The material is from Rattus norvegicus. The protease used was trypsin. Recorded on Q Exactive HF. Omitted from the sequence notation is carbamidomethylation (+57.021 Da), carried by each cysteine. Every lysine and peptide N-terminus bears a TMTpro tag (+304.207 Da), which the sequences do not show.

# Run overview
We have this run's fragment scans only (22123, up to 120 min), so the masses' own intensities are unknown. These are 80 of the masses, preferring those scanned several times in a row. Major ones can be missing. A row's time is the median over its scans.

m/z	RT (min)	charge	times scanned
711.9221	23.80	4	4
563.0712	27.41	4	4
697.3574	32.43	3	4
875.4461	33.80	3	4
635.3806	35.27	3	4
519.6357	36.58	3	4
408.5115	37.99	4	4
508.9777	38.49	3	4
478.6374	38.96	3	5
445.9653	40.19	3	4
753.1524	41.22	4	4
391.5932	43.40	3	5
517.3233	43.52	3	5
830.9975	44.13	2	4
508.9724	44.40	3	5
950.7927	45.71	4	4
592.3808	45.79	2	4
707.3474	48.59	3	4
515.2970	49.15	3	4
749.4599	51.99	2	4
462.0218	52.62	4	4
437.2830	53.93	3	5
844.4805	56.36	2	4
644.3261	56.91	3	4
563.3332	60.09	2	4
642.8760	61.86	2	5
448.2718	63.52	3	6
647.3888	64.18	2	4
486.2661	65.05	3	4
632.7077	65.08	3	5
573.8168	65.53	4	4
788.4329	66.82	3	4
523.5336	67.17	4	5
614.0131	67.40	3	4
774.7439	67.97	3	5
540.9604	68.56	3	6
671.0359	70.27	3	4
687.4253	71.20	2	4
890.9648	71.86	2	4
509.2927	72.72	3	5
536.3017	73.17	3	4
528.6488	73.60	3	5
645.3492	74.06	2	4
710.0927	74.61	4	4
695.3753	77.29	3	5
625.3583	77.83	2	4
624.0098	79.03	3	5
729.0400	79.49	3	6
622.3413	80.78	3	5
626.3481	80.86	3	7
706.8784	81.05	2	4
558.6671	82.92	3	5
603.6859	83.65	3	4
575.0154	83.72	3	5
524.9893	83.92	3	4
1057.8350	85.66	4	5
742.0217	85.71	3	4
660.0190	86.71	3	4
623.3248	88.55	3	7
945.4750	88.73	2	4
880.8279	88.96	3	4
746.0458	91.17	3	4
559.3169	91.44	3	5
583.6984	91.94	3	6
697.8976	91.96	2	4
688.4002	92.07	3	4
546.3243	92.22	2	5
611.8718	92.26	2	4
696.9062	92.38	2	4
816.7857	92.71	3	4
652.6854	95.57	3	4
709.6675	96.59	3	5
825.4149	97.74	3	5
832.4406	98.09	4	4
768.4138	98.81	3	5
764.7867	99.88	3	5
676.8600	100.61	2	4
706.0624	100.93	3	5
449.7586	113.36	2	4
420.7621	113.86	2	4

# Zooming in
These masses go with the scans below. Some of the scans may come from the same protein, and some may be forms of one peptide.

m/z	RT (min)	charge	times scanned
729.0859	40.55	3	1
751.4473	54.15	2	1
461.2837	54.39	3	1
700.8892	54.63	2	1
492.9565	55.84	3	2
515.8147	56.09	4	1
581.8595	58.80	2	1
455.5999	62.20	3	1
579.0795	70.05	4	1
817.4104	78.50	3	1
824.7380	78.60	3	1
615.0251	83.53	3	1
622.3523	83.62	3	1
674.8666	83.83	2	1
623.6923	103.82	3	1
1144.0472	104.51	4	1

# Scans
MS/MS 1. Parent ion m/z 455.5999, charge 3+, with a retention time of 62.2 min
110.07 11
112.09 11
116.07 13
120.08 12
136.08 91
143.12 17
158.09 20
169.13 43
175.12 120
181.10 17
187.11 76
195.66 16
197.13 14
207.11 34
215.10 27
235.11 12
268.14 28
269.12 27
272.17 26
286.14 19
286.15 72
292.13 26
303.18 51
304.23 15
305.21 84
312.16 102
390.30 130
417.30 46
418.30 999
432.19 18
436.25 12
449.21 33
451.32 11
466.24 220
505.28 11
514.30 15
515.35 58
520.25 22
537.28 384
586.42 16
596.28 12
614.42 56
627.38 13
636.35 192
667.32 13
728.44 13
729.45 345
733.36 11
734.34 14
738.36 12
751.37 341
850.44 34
Proposed peptides:
1. LPVDVAYQR - 99%
Fragment annotation: [(112.09, "immonium R-NH3"), (136.08, "immonium Y"), (158.09, "y(1)-NH3"), (169.13, "internal PV-CO"), (175.12, "y(1)"), (187.11, "internal VD-CO"), (197.13, "internal PV"), (207.11, "internal AY-CO"), (215.10, "internal VD"), (235.11, "internal AY"), (286.14, "internal DVA"), (286.15, "y(2)-NH3"), (292.13, "internal YQ"), (303.18, "y(2)"), (305.21, "whole tag"), (312.16, "internal PVD"), (390.30, "a(1)"), (418.30, "b(1)"), (449.21, "y(3)-NH3"), (466.24, "y(3)"), (515.35, "b(2)"), (520.25, "y(4)-NH3"), (537.28, "y(4)"), (586.42, "a(3)"), (614.42, "b(3)"), (636.35, "y(5)"), (729.45, "b(4)"), (733.36, "y(6)-H2O"), (734.34, "y(6)-NH3"), (751.37, "y(6)"), (850.44, "y(7)")]

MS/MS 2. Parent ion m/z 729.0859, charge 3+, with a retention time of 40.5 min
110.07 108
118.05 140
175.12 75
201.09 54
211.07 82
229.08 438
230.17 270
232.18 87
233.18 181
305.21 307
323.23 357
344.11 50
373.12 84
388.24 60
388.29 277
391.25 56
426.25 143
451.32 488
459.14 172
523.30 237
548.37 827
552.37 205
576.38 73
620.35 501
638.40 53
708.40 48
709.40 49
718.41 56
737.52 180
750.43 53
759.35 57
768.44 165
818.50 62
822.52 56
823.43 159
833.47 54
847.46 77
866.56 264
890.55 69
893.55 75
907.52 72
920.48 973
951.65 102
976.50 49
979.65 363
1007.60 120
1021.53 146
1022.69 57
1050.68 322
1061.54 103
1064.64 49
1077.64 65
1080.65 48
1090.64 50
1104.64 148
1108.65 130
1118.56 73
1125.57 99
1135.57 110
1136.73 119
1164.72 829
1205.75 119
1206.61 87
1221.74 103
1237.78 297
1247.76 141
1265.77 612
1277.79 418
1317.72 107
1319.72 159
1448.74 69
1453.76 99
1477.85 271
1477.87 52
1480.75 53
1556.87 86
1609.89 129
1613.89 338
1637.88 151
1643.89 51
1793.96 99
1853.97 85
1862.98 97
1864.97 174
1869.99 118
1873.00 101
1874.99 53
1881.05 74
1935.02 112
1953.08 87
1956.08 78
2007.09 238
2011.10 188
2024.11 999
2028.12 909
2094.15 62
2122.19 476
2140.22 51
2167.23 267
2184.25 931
Proposed peptides:
1. KELANTPDCPK - 99%
Fragment annotation: [(305.21, "whole tag"), (373.12, "internal PDC"), (451.32, "y(1)"), (548.37, "y(2)"), (708.40, "y(3)"), (737.52, "b(1)"), (823.43, "y(4)"), (866.56, "b(2)"), (920.48, "y(5)"), (951.65, "a(3)"), (979.65, "b(3)"), (1021.53, "y(6)"), (1022.69, "a(4)"), (1050.68, "b(4)"), (1135.57, "y(7)"), (1136.73, "a(5)"), (1164.72, "b(5)"), (1206.61, "y(8)"), (1237.78, "a(6)"), (1247.76, "b(6)-H2O"), (1265.77, "b(6)"), (1448.74, "y(10)"), (1477.85, "b(8)"), (1609.89, "a(9)"), (1637.88, "b(9)")]

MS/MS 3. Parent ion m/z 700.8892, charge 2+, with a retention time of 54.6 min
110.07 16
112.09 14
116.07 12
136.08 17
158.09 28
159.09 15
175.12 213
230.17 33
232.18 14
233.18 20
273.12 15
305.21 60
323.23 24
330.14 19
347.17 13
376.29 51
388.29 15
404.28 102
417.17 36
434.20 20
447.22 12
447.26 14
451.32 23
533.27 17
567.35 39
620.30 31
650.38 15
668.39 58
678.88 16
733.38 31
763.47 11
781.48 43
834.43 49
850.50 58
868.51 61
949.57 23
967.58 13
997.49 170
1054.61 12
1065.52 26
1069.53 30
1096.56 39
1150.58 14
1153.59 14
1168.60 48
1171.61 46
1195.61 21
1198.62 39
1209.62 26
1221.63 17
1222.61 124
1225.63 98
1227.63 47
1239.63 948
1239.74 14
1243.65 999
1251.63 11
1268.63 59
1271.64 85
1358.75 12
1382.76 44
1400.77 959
Proposed peptides:
1. VYTLSVSGDR - 99%
Fragment annotation: [(112.09, "immonium R-NH3"), (136.08, "immonium Y"), (158.09, "y(1)-NH3"), (175.12, "y(1)"), (273.12, "y(2)-NH3"), (305.21, "whole tag"), (330.14, "y(3)-NH3"), (347.17, "y(3)"), (376.29, "a(1)"), (404.28, "b(1)"), (417.17, "y(4)-NH3"), (434.20, "y(4)"), (533.27, "y(5)"), (567.35, "b(2)"), (620.30, "y(6)"), (650.38, "b(3)-H2O"), (668.39, "b(3)"), (733.38, "y(7)"), (763.47, "b(4)-H2O"), (781.48, "b(4)"), (834.43, "y(8)"), (850.50, "b(5)-H2O"), (868.51, "b(5)"), (949.57, "b(6)-H2O"), (967.58, "b(6)"), (997.49, "y(9)"), (1054.61, "b(7)"), (1400.77, "precursor")]

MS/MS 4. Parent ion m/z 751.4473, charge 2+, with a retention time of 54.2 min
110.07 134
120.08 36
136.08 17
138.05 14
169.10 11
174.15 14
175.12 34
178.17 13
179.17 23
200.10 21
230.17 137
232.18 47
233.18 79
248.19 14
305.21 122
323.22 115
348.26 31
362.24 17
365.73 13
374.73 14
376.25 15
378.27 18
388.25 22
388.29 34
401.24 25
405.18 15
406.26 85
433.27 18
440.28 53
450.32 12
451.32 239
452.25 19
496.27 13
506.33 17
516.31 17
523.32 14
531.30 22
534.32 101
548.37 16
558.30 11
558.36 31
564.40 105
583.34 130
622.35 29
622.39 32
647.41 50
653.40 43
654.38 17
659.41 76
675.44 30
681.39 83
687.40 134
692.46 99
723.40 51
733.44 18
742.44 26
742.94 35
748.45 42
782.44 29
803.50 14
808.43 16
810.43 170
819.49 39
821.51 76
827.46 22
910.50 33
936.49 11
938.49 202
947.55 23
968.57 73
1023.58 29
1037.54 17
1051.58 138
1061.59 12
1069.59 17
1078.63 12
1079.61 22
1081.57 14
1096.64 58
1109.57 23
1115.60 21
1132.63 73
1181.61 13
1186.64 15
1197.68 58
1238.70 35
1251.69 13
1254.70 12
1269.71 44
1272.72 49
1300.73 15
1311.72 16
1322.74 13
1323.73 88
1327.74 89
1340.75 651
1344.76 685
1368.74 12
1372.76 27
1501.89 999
Proposed peptides:
1. TQFEQLK - 99%
Fragment annotation: [(120.08, "immonium F"), (305.21, "whole tag"), (378.27, "a(1)"), (405.18, "internal QFE"), (406.26, "b(1)"), (451.32, "y(1)"), (506.33, "a(2)"), (516.31, "b(2)-H2O"), (534.32, "b(2)"), (564.40, "y(2)"), (653.40, "a(3)"), (675.44, "y(3)-NH3"), (681.39, "b(3)"), (692.46, "y(3)"), (742.44, "precursor-H2O++"), (742.94, "precursor-NH3++"), (782.44, "a(4)"), (803.50, "y(4)-H2O"), (810.43, "b(4)"), (821.51, "y(4)"), (910.50, "a(5)"), (938.49, "b(5)"), (968.57, "y(5)"), (1023.58, "a(6)"), (1051.58, "b(6)"), (1078.63, "y(6)-H2O"), (1079.61, "y(6)-NH3"), (1096.64, "y(6)"), (1501.89, "precursor")]

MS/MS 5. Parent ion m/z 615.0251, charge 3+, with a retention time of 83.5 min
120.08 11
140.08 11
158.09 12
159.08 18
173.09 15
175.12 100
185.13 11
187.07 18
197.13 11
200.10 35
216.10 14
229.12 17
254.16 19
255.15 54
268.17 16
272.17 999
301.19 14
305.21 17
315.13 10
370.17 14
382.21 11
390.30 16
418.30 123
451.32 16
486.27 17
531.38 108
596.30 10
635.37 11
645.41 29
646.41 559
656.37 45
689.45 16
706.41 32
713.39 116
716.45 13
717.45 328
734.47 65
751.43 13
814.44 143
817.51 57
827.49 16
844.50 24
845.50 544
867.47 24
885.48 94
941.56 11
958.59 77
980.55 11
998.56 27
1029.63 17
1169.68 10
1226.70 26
Proposed peptides:
1. LLDAQLATGGIVDPR - 99%
Fragment annotation: [(158.09, "y(1)-NH3"), (159.08, "internal TG"), (173.09, "internal AT"), (175.12, "y(1)"), (185.13, "internal LA"), (187.07, "internal DA"), (200.10, "internal AQ"), (216.10, "internal TGG"), (229.12, "internal LD"), (254.16, "y(2)-H2O"), (255.15, "y(2)-NH3"), (272.17, "y(2)"), (305.21, "whole tag"), (315.13, "internal DAQ"), (370.17, "y(3)-NH3"), (390.30, "a(1)"), (418.30, "b(1)"), (486.27, "y(4)"), (531.38, "b(2)"), (646.41, "b(3)"), (656.37, "y(6)"), (689.45, "a(4)"), (713.39, "y(7)"), (717.45, "b(4)"), (814.44, "y(8)"), (817.51, "a(5)"), (827.49, "b(5)-H2O"), (845.50, "b(5)"), (867.47, "y(9)-H2O"), (885.48, "y(9)"), (941.56, "b(6)-NH3"), (958.59, "b(6)"), (980.55, "y(10)-H2O"), (998.56, "y(10)"), (1029.63, "b(7)"), (1169.68, "b(9)-H2O"), (1226.70, "b(10)-H2O")]

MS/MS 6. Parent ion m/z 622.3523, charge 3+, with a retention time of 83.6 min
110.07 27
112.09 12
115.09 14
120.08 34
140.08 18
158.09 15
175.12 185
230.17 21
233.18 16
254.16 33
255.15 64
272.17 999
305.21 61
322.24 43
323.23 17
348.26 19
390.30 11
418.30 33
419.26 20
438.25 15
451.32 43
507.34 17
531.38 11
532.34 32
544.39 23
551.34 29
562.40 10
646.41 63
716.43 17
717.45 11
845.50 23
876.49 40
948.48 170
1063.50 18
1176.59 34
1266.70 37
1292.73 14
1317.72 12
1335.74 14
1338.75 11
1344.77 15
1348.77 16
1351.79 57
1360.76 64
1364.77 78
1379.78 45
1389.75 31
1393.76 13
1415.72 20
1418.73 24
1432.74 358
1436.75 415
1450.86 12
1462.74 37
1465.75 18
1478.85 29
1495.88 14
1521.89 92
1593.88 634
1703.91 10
Proposed peptides: no confident match

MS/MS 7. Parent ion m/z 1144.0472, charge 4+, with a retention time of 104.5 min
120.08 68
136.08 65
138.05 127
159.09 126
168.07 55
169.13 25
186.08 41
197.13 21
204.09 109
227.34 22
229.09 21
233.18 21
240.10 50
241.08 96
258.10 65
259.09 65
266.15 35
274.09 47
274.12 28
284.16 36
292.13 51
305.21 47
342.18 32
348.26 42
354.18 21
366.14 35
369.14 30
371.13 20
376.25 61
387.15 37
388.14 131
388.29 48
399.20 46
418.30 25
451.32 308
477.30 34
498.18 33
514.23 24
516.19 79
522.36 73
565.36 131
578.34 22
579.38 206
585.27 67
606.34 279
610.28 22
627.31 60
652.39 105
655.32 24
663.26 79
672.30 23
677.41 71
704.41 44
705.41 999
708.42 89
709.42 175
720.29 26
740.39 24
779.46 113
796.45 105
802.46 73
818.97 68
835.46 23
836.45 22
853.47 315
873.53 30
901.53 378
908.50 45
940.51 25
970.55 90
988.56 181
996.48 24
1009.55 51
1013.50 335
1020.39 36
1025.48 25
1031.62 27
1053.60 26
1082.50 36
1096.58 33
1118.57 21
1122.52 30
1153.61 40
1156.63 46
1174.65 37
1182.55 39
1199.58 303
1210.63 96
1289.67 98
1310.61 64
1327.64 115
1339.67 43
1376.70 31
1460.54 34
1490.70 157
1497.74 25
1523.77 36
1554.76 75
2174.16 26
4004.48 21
Proposed peptides:
1. ATEVPVSWDSFNNGDCFILDLGNNIYQWCGSGSNK - 99%
Fragment annotation: [(120.08, "immonium F"), (136.08, "immonium Y"), (159.09, "immonium W"), (169.13, "internal VP-CO"), (197.13, "internal VP"), (229.09, "internal NN"), (274.12, "internal SW"), (292.13, "internal YQ"), (305.21, "whole tag"), (342.18, "internal NNI"), (348.26, "a(1)"), (376.25, "b(1)"), (399.20, "internal LGNN"), (451.32, "y(1)"), (477.30, "b(2)"), (565.36, "y(2)"), (578.34, "a(3)"), (585.27, "internal PVSWD"), (606.34, "b(3)"), (652.39, "y(3)"), (655.32, "y(9)-H2O++"), (672.30, "internal PVSWDS"), (677.41, "a(4)"), (705.41, "b(4)"), (709.42, "y(4)"), (796.45, "y(5)"), (802.46, "b(5)"), (835.46, "y(6)-H2O"), (836.45, "y(6)-NH3"), (853.47, "y(6)"), (873.53, "a(6)"), (901.53, "b(6)"), (970.55, "b(7)-H2O"), (988.56, "b(7)"), (996.48, "y(7)-NH3"), (1013.50, "y(7)"), (1156.63, "b(8)-H2O"), (1174.65, "b(8)"), (1182.55, "y(8)-NH3"), (1199.58, "y(8)"), (1289.67, "b(9)"), (1310.61, "y(9)-NH3"), (1327.64, "y(9)"), (1376.70, "b(10)"), (1490.70, "y(10)"), (1523.77, "b(11)")]

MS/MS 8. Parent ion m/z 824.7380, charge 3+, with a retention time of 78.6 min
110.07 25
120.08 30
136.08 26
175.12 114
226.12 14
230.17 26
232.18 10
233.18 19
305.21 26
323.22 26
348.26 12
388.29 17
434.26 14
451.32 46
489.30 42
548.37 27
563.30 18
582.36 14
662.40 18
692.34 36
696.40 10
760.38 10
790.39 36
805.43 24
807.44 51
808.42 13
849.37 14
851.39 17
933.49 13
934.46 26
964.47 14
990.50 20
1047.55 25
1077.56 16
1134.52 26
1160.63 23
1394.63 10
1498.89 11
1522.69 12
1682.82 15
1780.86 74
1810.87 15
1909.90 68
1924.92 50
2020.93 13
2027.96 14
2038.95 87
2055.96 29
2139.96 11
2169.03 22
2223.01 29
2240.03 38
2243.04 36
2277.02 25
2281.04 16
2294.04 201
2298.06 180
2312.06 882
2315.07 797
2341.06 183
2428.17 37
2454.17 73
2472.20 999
Proposed peptides: none found

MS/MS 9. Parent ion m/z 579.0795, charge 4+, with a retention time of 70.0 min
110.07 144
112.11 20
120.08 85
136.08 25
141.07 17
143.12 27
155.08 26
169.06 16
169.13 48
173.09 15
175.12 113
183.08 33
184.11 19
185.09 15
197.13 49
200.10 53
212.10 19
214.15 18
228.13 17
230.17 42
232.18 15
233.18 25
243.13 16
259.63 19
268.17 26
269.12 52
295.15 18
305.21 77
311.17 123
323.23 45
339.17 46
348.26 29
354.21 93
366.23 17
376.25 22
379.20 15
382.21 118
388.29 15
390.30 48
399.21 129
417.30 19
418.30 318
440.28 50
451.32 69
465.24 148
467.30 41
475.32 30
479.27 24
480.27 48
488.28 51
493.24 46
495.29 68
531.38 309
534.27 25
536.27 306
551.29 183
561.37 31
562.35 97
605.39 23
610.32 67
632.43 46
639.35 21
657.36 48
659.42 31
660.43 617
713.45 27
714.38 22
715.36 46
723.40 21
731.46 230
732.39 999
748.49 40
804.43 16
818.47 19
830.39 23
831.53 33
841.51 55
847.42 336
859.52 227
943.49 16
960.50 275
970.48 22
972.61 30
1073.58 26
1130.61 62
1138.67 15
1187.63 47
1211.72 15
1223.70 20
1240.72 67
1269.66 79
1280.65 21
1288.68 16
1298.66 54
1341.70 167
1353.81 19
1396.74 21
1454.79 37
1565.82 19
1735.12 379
Proposed peptides:
1. LLEAQIAT[Dehydrated]GGIIDPVHSHR - 75%
2. something unlisted - 25%
Fragment annotation: [(110.07, "immonium H"), (141.07, "internal T[Dehydrated]G"), (155.08, "internal AT[Dehydrated]"), (169.13, "internal PV-CO"), (175.12, "y(1)"), (197.13, "internal PV"), (200.10, "internal AQ"), (212.10, "internal AT[Dehydrated]G"), (228.13, "internal GGI"), (243.13, "internal LE"), (259.63, "y(4)-H2O++"), (268.17, "internal IAT[Dehydrated]"), (269.12, "internal AT[Dehydrated]GG"), (295.15, "y(2)-NH3"), (305.21, "whole tag"), (311.17, "internal T[Dehydrated]GGI"), (390.30, "a(1)"), (399.21, "y(3)"), (418.30, "b(1)"), (531.38, "b(2)"), (536.27, "y(4)"), (632.43, "a(3)"), (660.43, "b(3)"), (713.45, "b(4)-H2O"), (714.38, "y(6)-H2O"), (715.36, "y(6)-NH3"), (731.46, "b(4)"), (732.39, "y(6)"), (830.39, "y(7)-NH3"), (831.53, "a(5)"), (841.51, "b(5)-H2O"), (847.42, "y(7)"), (859.52, "b(5)"), (960.50, "y(8)"), (972.61, "b(6)"), (1073.58, "y(9)"), (1130.61, "y(10)"), (1187.63, "y(11)"), (1223.70, "b(10)-NH3"), (1240.72, "b(10)"), (1341.70, "y(13)"), (1353.81, "b(11)"), (1454.79, "y(14)"), (1565.82, "y(15)-NH3")]

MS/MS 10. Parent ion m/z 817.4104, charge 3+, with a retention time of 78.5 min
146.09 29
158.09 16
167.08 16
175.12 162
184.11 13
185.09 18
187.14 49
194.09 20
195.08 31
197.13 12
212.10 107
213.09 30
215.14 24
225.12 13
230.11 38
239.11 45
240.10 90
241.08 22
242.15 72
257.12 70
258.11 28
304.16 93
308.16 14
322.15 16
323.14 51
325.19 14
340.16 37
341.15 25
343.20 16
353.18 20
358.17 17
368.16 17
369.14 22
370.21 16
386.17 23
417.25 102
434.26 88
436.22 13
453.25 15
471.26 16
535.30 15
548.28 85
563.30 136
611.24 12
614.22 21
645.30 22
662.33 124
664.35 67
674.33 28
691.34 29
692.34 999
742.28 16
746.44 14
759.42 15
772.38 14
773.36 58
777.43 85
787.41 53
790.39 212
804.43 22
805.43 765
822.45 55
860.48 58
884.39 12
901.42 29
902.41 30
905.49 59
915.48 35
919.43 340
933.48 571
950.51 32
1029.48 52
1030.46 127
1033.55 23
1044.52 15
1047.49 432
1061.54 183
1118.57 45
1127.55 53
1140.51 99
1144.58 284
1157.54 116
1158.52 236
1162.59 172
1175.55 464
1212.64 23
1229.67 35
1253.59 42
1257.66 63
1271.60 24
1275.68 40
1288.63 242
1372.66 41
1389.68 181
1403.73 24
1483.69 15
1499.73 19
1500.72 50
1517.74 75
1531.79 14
Proposed peptides:
1. EEELQQTLQQEQNMLER - 99%
Fragment annotation: [(158.09, "y(1)-NH3"), (175.12, "y(1)"), (187.14, "internal TL-CO"), (197.13, "internal TL-H2O"), (212.10, "internal QT-H2O"), (215.14, "internal TL"), (230.11, "internal QT"), (240.10, "internal QE-H2O"), (242.15, "internal LQ"), (257.12, "internal QQ"), (258.11, "internal QE"), (304.16, "y(2)"), (325.19, "internal QTL-H2O"), (340.16, "internal QQT-H2O"), (343.20, "internal QTL"), (358.17, "internal QQT"), (368.16, "internal QQE-H2O"), (370.21, "internal LQQ"), (386.17, "internal QQE"), (417.25, "y(3)"), (434.26, "b(1)"), (471.26, "internal LQQT"), (535.30, "a(2)"), (548.28, "y(4)"), (563.30, "b(2)"), (645.30, "y(5)-NH3"), (662.33, "y(5)"), (664.35, "a(3)"), (674.33, "b(3)-H2O"), (692.34, "b(3)"), (772.38, "y(6)-H2O"), (773.36, "y(6)-NH3"), (777.43, "a(4)"), (787.41, "b(4)-H2O"), (790.39, "y(6)"), (805.43, "b(4)"), (901.42, "y(7)-H2O"), (902.41, "y(7)-NH3"), (905.49, "a(5)"), (915.48, "b(5)-H2O"), (919.43, "y(7)"), (933.48, "b(5)"), (1029.48, "y(8)-H2O"), (1030.46, "y(8)-NH3"), (1033.55, "a(6)"), (1044.52, "b(6)-NH3"), (1047.49, "y(8)"), (1061.54, "b(6)"), (1144.58, "b(7)-H2O"), (1157.54, "y(9)-H2O"), (1158.52, "y(9)-NH3"), (1162.59, "b(7)"), (1175.55, "y(9)"), (1257.66, "b(8)-H2O"), (1271.60, "y(10)-NH3"), (1275.68, "b(8)"), (1288.63, "y(10)"), (1372.66, "y(11)-NH3"), (1389.68, "y(11)"), (1403.73, "b(9)"), (1499.73, "y(12)-H2O"), (1500.72, "y(12)-NH3"), (1517.74, "y(12)"), (1531.79, "b(10)")]

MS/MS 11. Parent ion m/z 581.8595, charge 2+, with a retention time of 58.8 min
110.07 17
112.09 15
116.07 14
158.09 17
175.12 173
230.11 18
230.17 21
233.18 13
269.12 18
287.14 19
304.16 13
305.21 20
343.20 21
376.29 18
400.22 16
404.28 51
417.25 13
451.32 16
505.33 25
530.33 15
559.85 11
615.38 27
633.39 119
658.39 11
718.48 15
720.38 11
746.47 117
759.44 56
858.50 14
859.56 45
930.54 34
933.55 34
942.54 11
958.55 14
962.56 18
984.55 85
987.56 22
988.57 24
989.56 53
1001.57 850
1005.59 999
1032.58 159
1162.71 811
Proposed peptides:
1. VTQLLER - 99%
Fragment annotation: [(112.09, "immonium R-NH3"), (158.09, "y(1)-NH3"), (175.12, "y(1)"), (287.14, "y(2)-NH3"), (304.16, "y(2)"), (305.21, "whole tag"), (376.29, "a(1)"), (400.22, "y(3)-NH3"), (404.28, "b(1)"), (417.25, "y(3)"), (505.33, "b(2)"), (530.33, "y(4)"), (615.38, "b(3)-H2O"), (633.39, "b(3)"), (658.39, "y(5)"), (718.48, "a(4)"), (746.47, "b(4)"), (759.44, "y(6)"), (859.56, "b(5)"), (1162.71, "precursor")]

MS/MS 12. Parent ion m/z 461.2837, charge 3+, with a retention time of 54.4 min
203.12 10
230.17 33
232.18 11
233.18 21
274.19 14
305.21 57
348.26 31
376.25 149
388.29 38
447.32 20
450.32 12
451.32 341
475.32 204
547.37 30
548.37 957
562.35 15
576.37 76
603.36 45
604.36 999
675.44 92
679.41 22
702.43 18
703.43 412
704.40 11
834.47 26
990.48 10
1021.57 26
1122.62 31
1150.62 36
Proposed peptides:
1. AVEVMPK - 99%
Fragment annotation: [(305.21, "whole tag"), (348.26, "a(1)"), (376.25, "b(1)"), (447.32, "a(2)"), (451.32, "y(1)"), (475.32, "b(2)"), (548.37, "y(2)"), (576.37, "a(3)"), (604.36, "b(3)"), (675.44, "a(4)"), (679.41, "y(3)"), (703.43, "b(4)"), (834.47, "b(5)")]

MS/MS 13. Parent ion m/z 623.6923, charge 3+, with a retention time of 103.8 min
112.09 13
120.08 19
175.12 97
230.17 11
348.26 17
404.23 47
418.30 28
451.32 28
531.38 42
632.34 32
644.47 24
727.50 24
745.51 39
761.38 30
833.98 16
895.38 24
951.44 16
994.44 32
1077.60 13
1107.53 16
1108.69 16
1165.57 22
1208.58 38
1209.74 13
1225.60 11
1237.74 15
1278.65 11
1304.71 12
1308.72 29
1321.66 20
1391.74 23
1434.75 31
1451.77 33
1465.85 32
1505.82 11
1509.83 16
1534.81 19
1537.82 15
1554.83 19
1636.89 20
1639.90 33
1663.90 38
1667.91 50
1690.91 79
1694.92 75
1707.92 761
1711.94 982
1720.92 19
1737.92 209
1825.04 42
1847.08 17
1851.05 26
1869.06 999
Proposed peptides:
1. ILITIVEEVETQR + a sodium ion in place of a proton (+21.982 Da) (site open) - 90%
Fragment annotation: [(112.09, "immonium R-NH3"), (175.12, "y(1)"), (404.23, "y(3)"), (418.30, "b(1)"), (531.38, "b(2)"), (632.34, "y(5)"), (644.47, "b(3)"), (727.50, "b(4)-H2O"), (745.51, "b(4)"), (761.38, "y(6)"), (895.38, "y(7)-NH3"), (994.44, "y(8)-NH3"), (1107.53, "y(9)-NH3"), (1108.69, "b(7)"), (1208.58, "y(10)-NH3"), (1209.74, "a(8)"), (1225.60, "y(10)"), (1237.74, "b(8)"), (1321.66, "y(11)-NH3"), (1434.75, "y(12)-NH3"), (1451.77, "y(12)"), (1465.85, "b(10)"), (1869.06, "precursor")]

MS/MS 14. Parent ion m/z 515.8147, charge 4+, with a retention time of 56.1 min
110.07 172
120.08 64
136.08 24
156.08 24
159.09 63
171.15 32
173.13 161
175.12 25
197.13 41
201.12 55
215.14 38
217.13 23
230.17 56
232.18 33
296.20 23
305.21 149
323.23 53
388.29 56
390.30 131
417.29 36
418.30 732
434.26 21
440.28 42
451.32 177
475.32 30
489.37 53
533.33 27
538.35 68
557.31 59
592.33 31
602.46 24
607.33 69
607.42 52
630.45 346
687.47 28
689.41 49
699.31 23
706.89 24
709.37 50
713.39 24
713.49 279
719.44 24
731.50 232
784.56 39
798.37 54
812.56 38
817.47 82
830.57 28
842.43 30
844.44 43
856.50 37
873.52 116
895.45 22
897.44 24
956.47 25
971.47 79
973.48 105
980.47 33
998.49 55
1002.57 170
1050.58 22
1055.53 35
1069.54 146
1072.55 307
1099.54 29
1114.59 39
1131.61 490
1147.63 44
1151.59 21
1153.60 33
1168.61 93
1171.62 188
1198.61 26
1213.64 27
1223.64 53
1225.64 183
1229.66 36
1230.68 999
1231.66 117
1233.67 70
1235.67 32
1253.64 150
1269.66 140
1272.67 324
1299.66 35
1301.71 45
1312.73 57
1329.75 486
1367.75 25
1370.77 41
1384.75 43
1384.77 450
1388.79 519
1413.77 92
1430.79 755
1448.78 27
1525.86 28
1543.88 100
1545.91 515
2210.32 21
Proposed peptides:
1. IVITVVEEHERK - 99%
Fragment annotation: [(110.07, "immonium H"), (173.13, "internal TV-CO"), (197.13, "internal IT-H2O"), (201.12, "internal TV"), (215.14, "internal IT"), (305.21, "whole tag"), (390.30, "a(1)"), (418.30, "b(1)"), (451.32, "y(1)"), (489.37, "a(2)"), (557.31, "y(6)-H2O++"), (602.46, "a(3)"), (607.33, "y(7)-NH3++"), (607.42, "y(2)"), (630.45, "b(3)"), (706.89, "y(9)-H2O++"), (713.49, "b(4)-H2O"), (719.44, "y(3)-NH3"), (731.50, "b(4)"), (812.56, "b(5)-H2O"), (830.57, "b(5)"), (856.50, "y(4)-NH3"), (873.52, "y(4)"), (1002.57, "y(5)"), (1114.59, "y(6)-NH3"), (1131.61, "y(6)"), (1230.68, "y(7)"), (1312.73, "y(8)-NH3"), (1329.75, "y(8)"), (1413.77, "y(9)-NH3"), (1430.79, "y(9)"), (1525.86, "y(10)-H2O"), (1543.88, "y(10)")]

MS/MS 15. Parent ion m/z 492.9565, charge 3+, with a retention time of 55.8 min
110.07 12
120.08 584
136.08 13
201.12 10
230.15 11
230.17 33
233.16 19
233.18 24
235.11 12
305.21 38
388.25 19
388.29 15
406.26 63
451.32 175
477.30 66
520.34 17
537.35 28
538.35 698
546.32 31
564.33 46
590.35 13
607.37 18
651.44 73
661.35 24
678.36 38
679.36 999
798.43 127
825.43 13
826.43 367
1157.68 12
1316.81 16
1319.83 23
Proposed peptides:
1. TASDFISK - 99%
Fragment annotation: [(120.08, "immonium F"), (201.12, "internal IS"), (305.21, "whole tag"), (406.26, "b(1)"), (451.32, "y(1)"), (477.30, "b(2)"), (520.34, "y(2)-H2O"), (538.35, "y(2)"), (546.32, "b(3)-H2O"), (564.33, "b(3)"), (651.44, "y(3)"), (661.35, "b(4)-H2O"), (679.36, "b(4)"), (798.43, "a(5)"), (826.43, "b(5)")]

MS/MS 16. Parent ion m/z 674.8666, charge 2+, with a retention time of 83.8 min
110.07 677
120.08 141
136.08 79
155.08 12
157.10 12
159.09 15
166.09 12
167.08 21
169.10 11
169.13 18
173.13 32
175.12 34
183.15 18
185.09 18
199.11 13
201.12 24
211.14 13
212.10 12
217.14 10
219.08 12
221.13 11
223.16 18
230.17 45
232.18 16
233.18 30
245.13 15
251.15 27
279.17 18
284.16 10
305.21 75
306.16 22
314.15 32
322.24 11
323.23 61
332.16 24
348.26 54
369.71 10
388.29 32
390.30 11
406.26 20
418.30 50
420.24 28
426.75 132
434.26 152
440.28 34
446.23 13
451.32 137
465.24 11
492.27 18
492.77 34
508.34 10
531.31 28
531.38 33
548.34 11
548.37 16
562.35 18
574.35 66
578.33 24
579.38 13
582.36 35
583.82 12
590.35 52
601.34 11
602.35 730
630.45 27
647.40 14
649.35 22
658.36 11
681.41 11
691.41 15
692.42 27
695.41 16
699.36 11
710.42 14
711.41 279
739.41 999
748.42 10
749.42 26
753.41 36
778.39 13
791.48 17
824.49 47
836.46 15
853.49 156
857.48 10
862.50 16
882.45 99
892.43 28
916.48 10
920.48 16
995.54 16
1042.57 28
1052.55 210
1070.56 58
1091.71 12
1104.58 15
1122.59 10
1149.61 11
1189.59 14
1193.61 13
Proposed peptides:
1. EPAHLMSLF - 99%
Fragment annotation: [(110.07, "immonium H"), (120.08, "immonium F"), (166.09, "y(1)"), (169.10, "internal PA"), (173.13, "internal SL-CO"), (201.12, "internal SL"), (217.14, "internal LM-CO"), (219.08, "internal MS"), (223.16, "internal HL-CO"), (245.13, "internal LM"), (251.15, "internal HL"), (279.17, "y(2)"), (305.21, "whole tag"), (306.16, "internal PAH"), (314.15, "internal LMS-H2O"), (332.16, "internal LMS"), (406.26, "a(1)"), (426.75, "b(5)++"), (434.26, "b(1)"), (492.27, "b(6)++"), (531.31, "b(2)"), (574.35, "a(3)"), (602.35, "b(3)"), (711.41, "a(4)"), (739.41, "b(4)"), (1042.57, "a(7)"), (1052.55, "b(7)-H2O"), (1070.56, "b(7)")]

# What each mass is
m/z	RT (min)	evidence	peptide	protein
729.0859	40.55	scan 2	KELANTPDCPK	Pitpnb
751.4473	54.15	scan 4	TQFEQLK	Plec
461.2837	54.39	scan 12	AVEVMPK	Gsn
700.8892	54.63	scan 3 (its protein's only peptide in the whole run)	VYTLSVSGDR	Bub3 (rests on one peptide)
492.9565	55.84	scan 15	TASDFISK	Gsn
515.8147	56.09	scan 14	IVITVVEEHERK	Plec
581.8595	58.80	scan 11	VTQLLER	Plec (or a close relative)
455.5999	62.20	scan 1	LPVDVAYQR	Plec
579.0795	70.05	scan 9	LLEAQIAT[Dehydrated]GGIIDPVHSHR (uncertain)	Plec, if the peptide is right
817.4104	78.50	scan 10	EEELQQTLQQEQNMLER	Plec
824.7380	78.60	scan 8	unlabelled	-
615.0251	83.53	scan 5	LLDAQLATGGIVDPR	Plec
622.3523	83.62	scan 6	unlabelled	-
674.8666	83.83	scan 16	EPAHLMSLF	Gsn
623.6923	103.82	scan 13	ILITIVEEVETQR with a sodium ion in place of a proton (+21.982 Da); the site is not settled	Plec
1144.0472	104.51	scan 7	ATEVPVSWDSFNNGDCFILDLGNNIYQWCGSGSNK	Gsn

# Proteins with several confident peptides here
- Scans 1, 4, 5, 10, 11, 13 and 14: 7 peptides of Plectin (Plec, P30427). These scans cover residues 1321-1327, 2202-2218, 3098-3109, 3427-3439, 3466-3472, 3623-3631 and 3939-3953 of its 4687 residues. 1 of the peptides could also come from a close relative. Scan 9 may belong here too.
- Scans 7, 12, 15 and 16: 4 peptides of Gelsolin (Gsn, Q68FP1). These scans cover residues 198-232, 359-366, 529-537 and 576-582 of its 780 residues.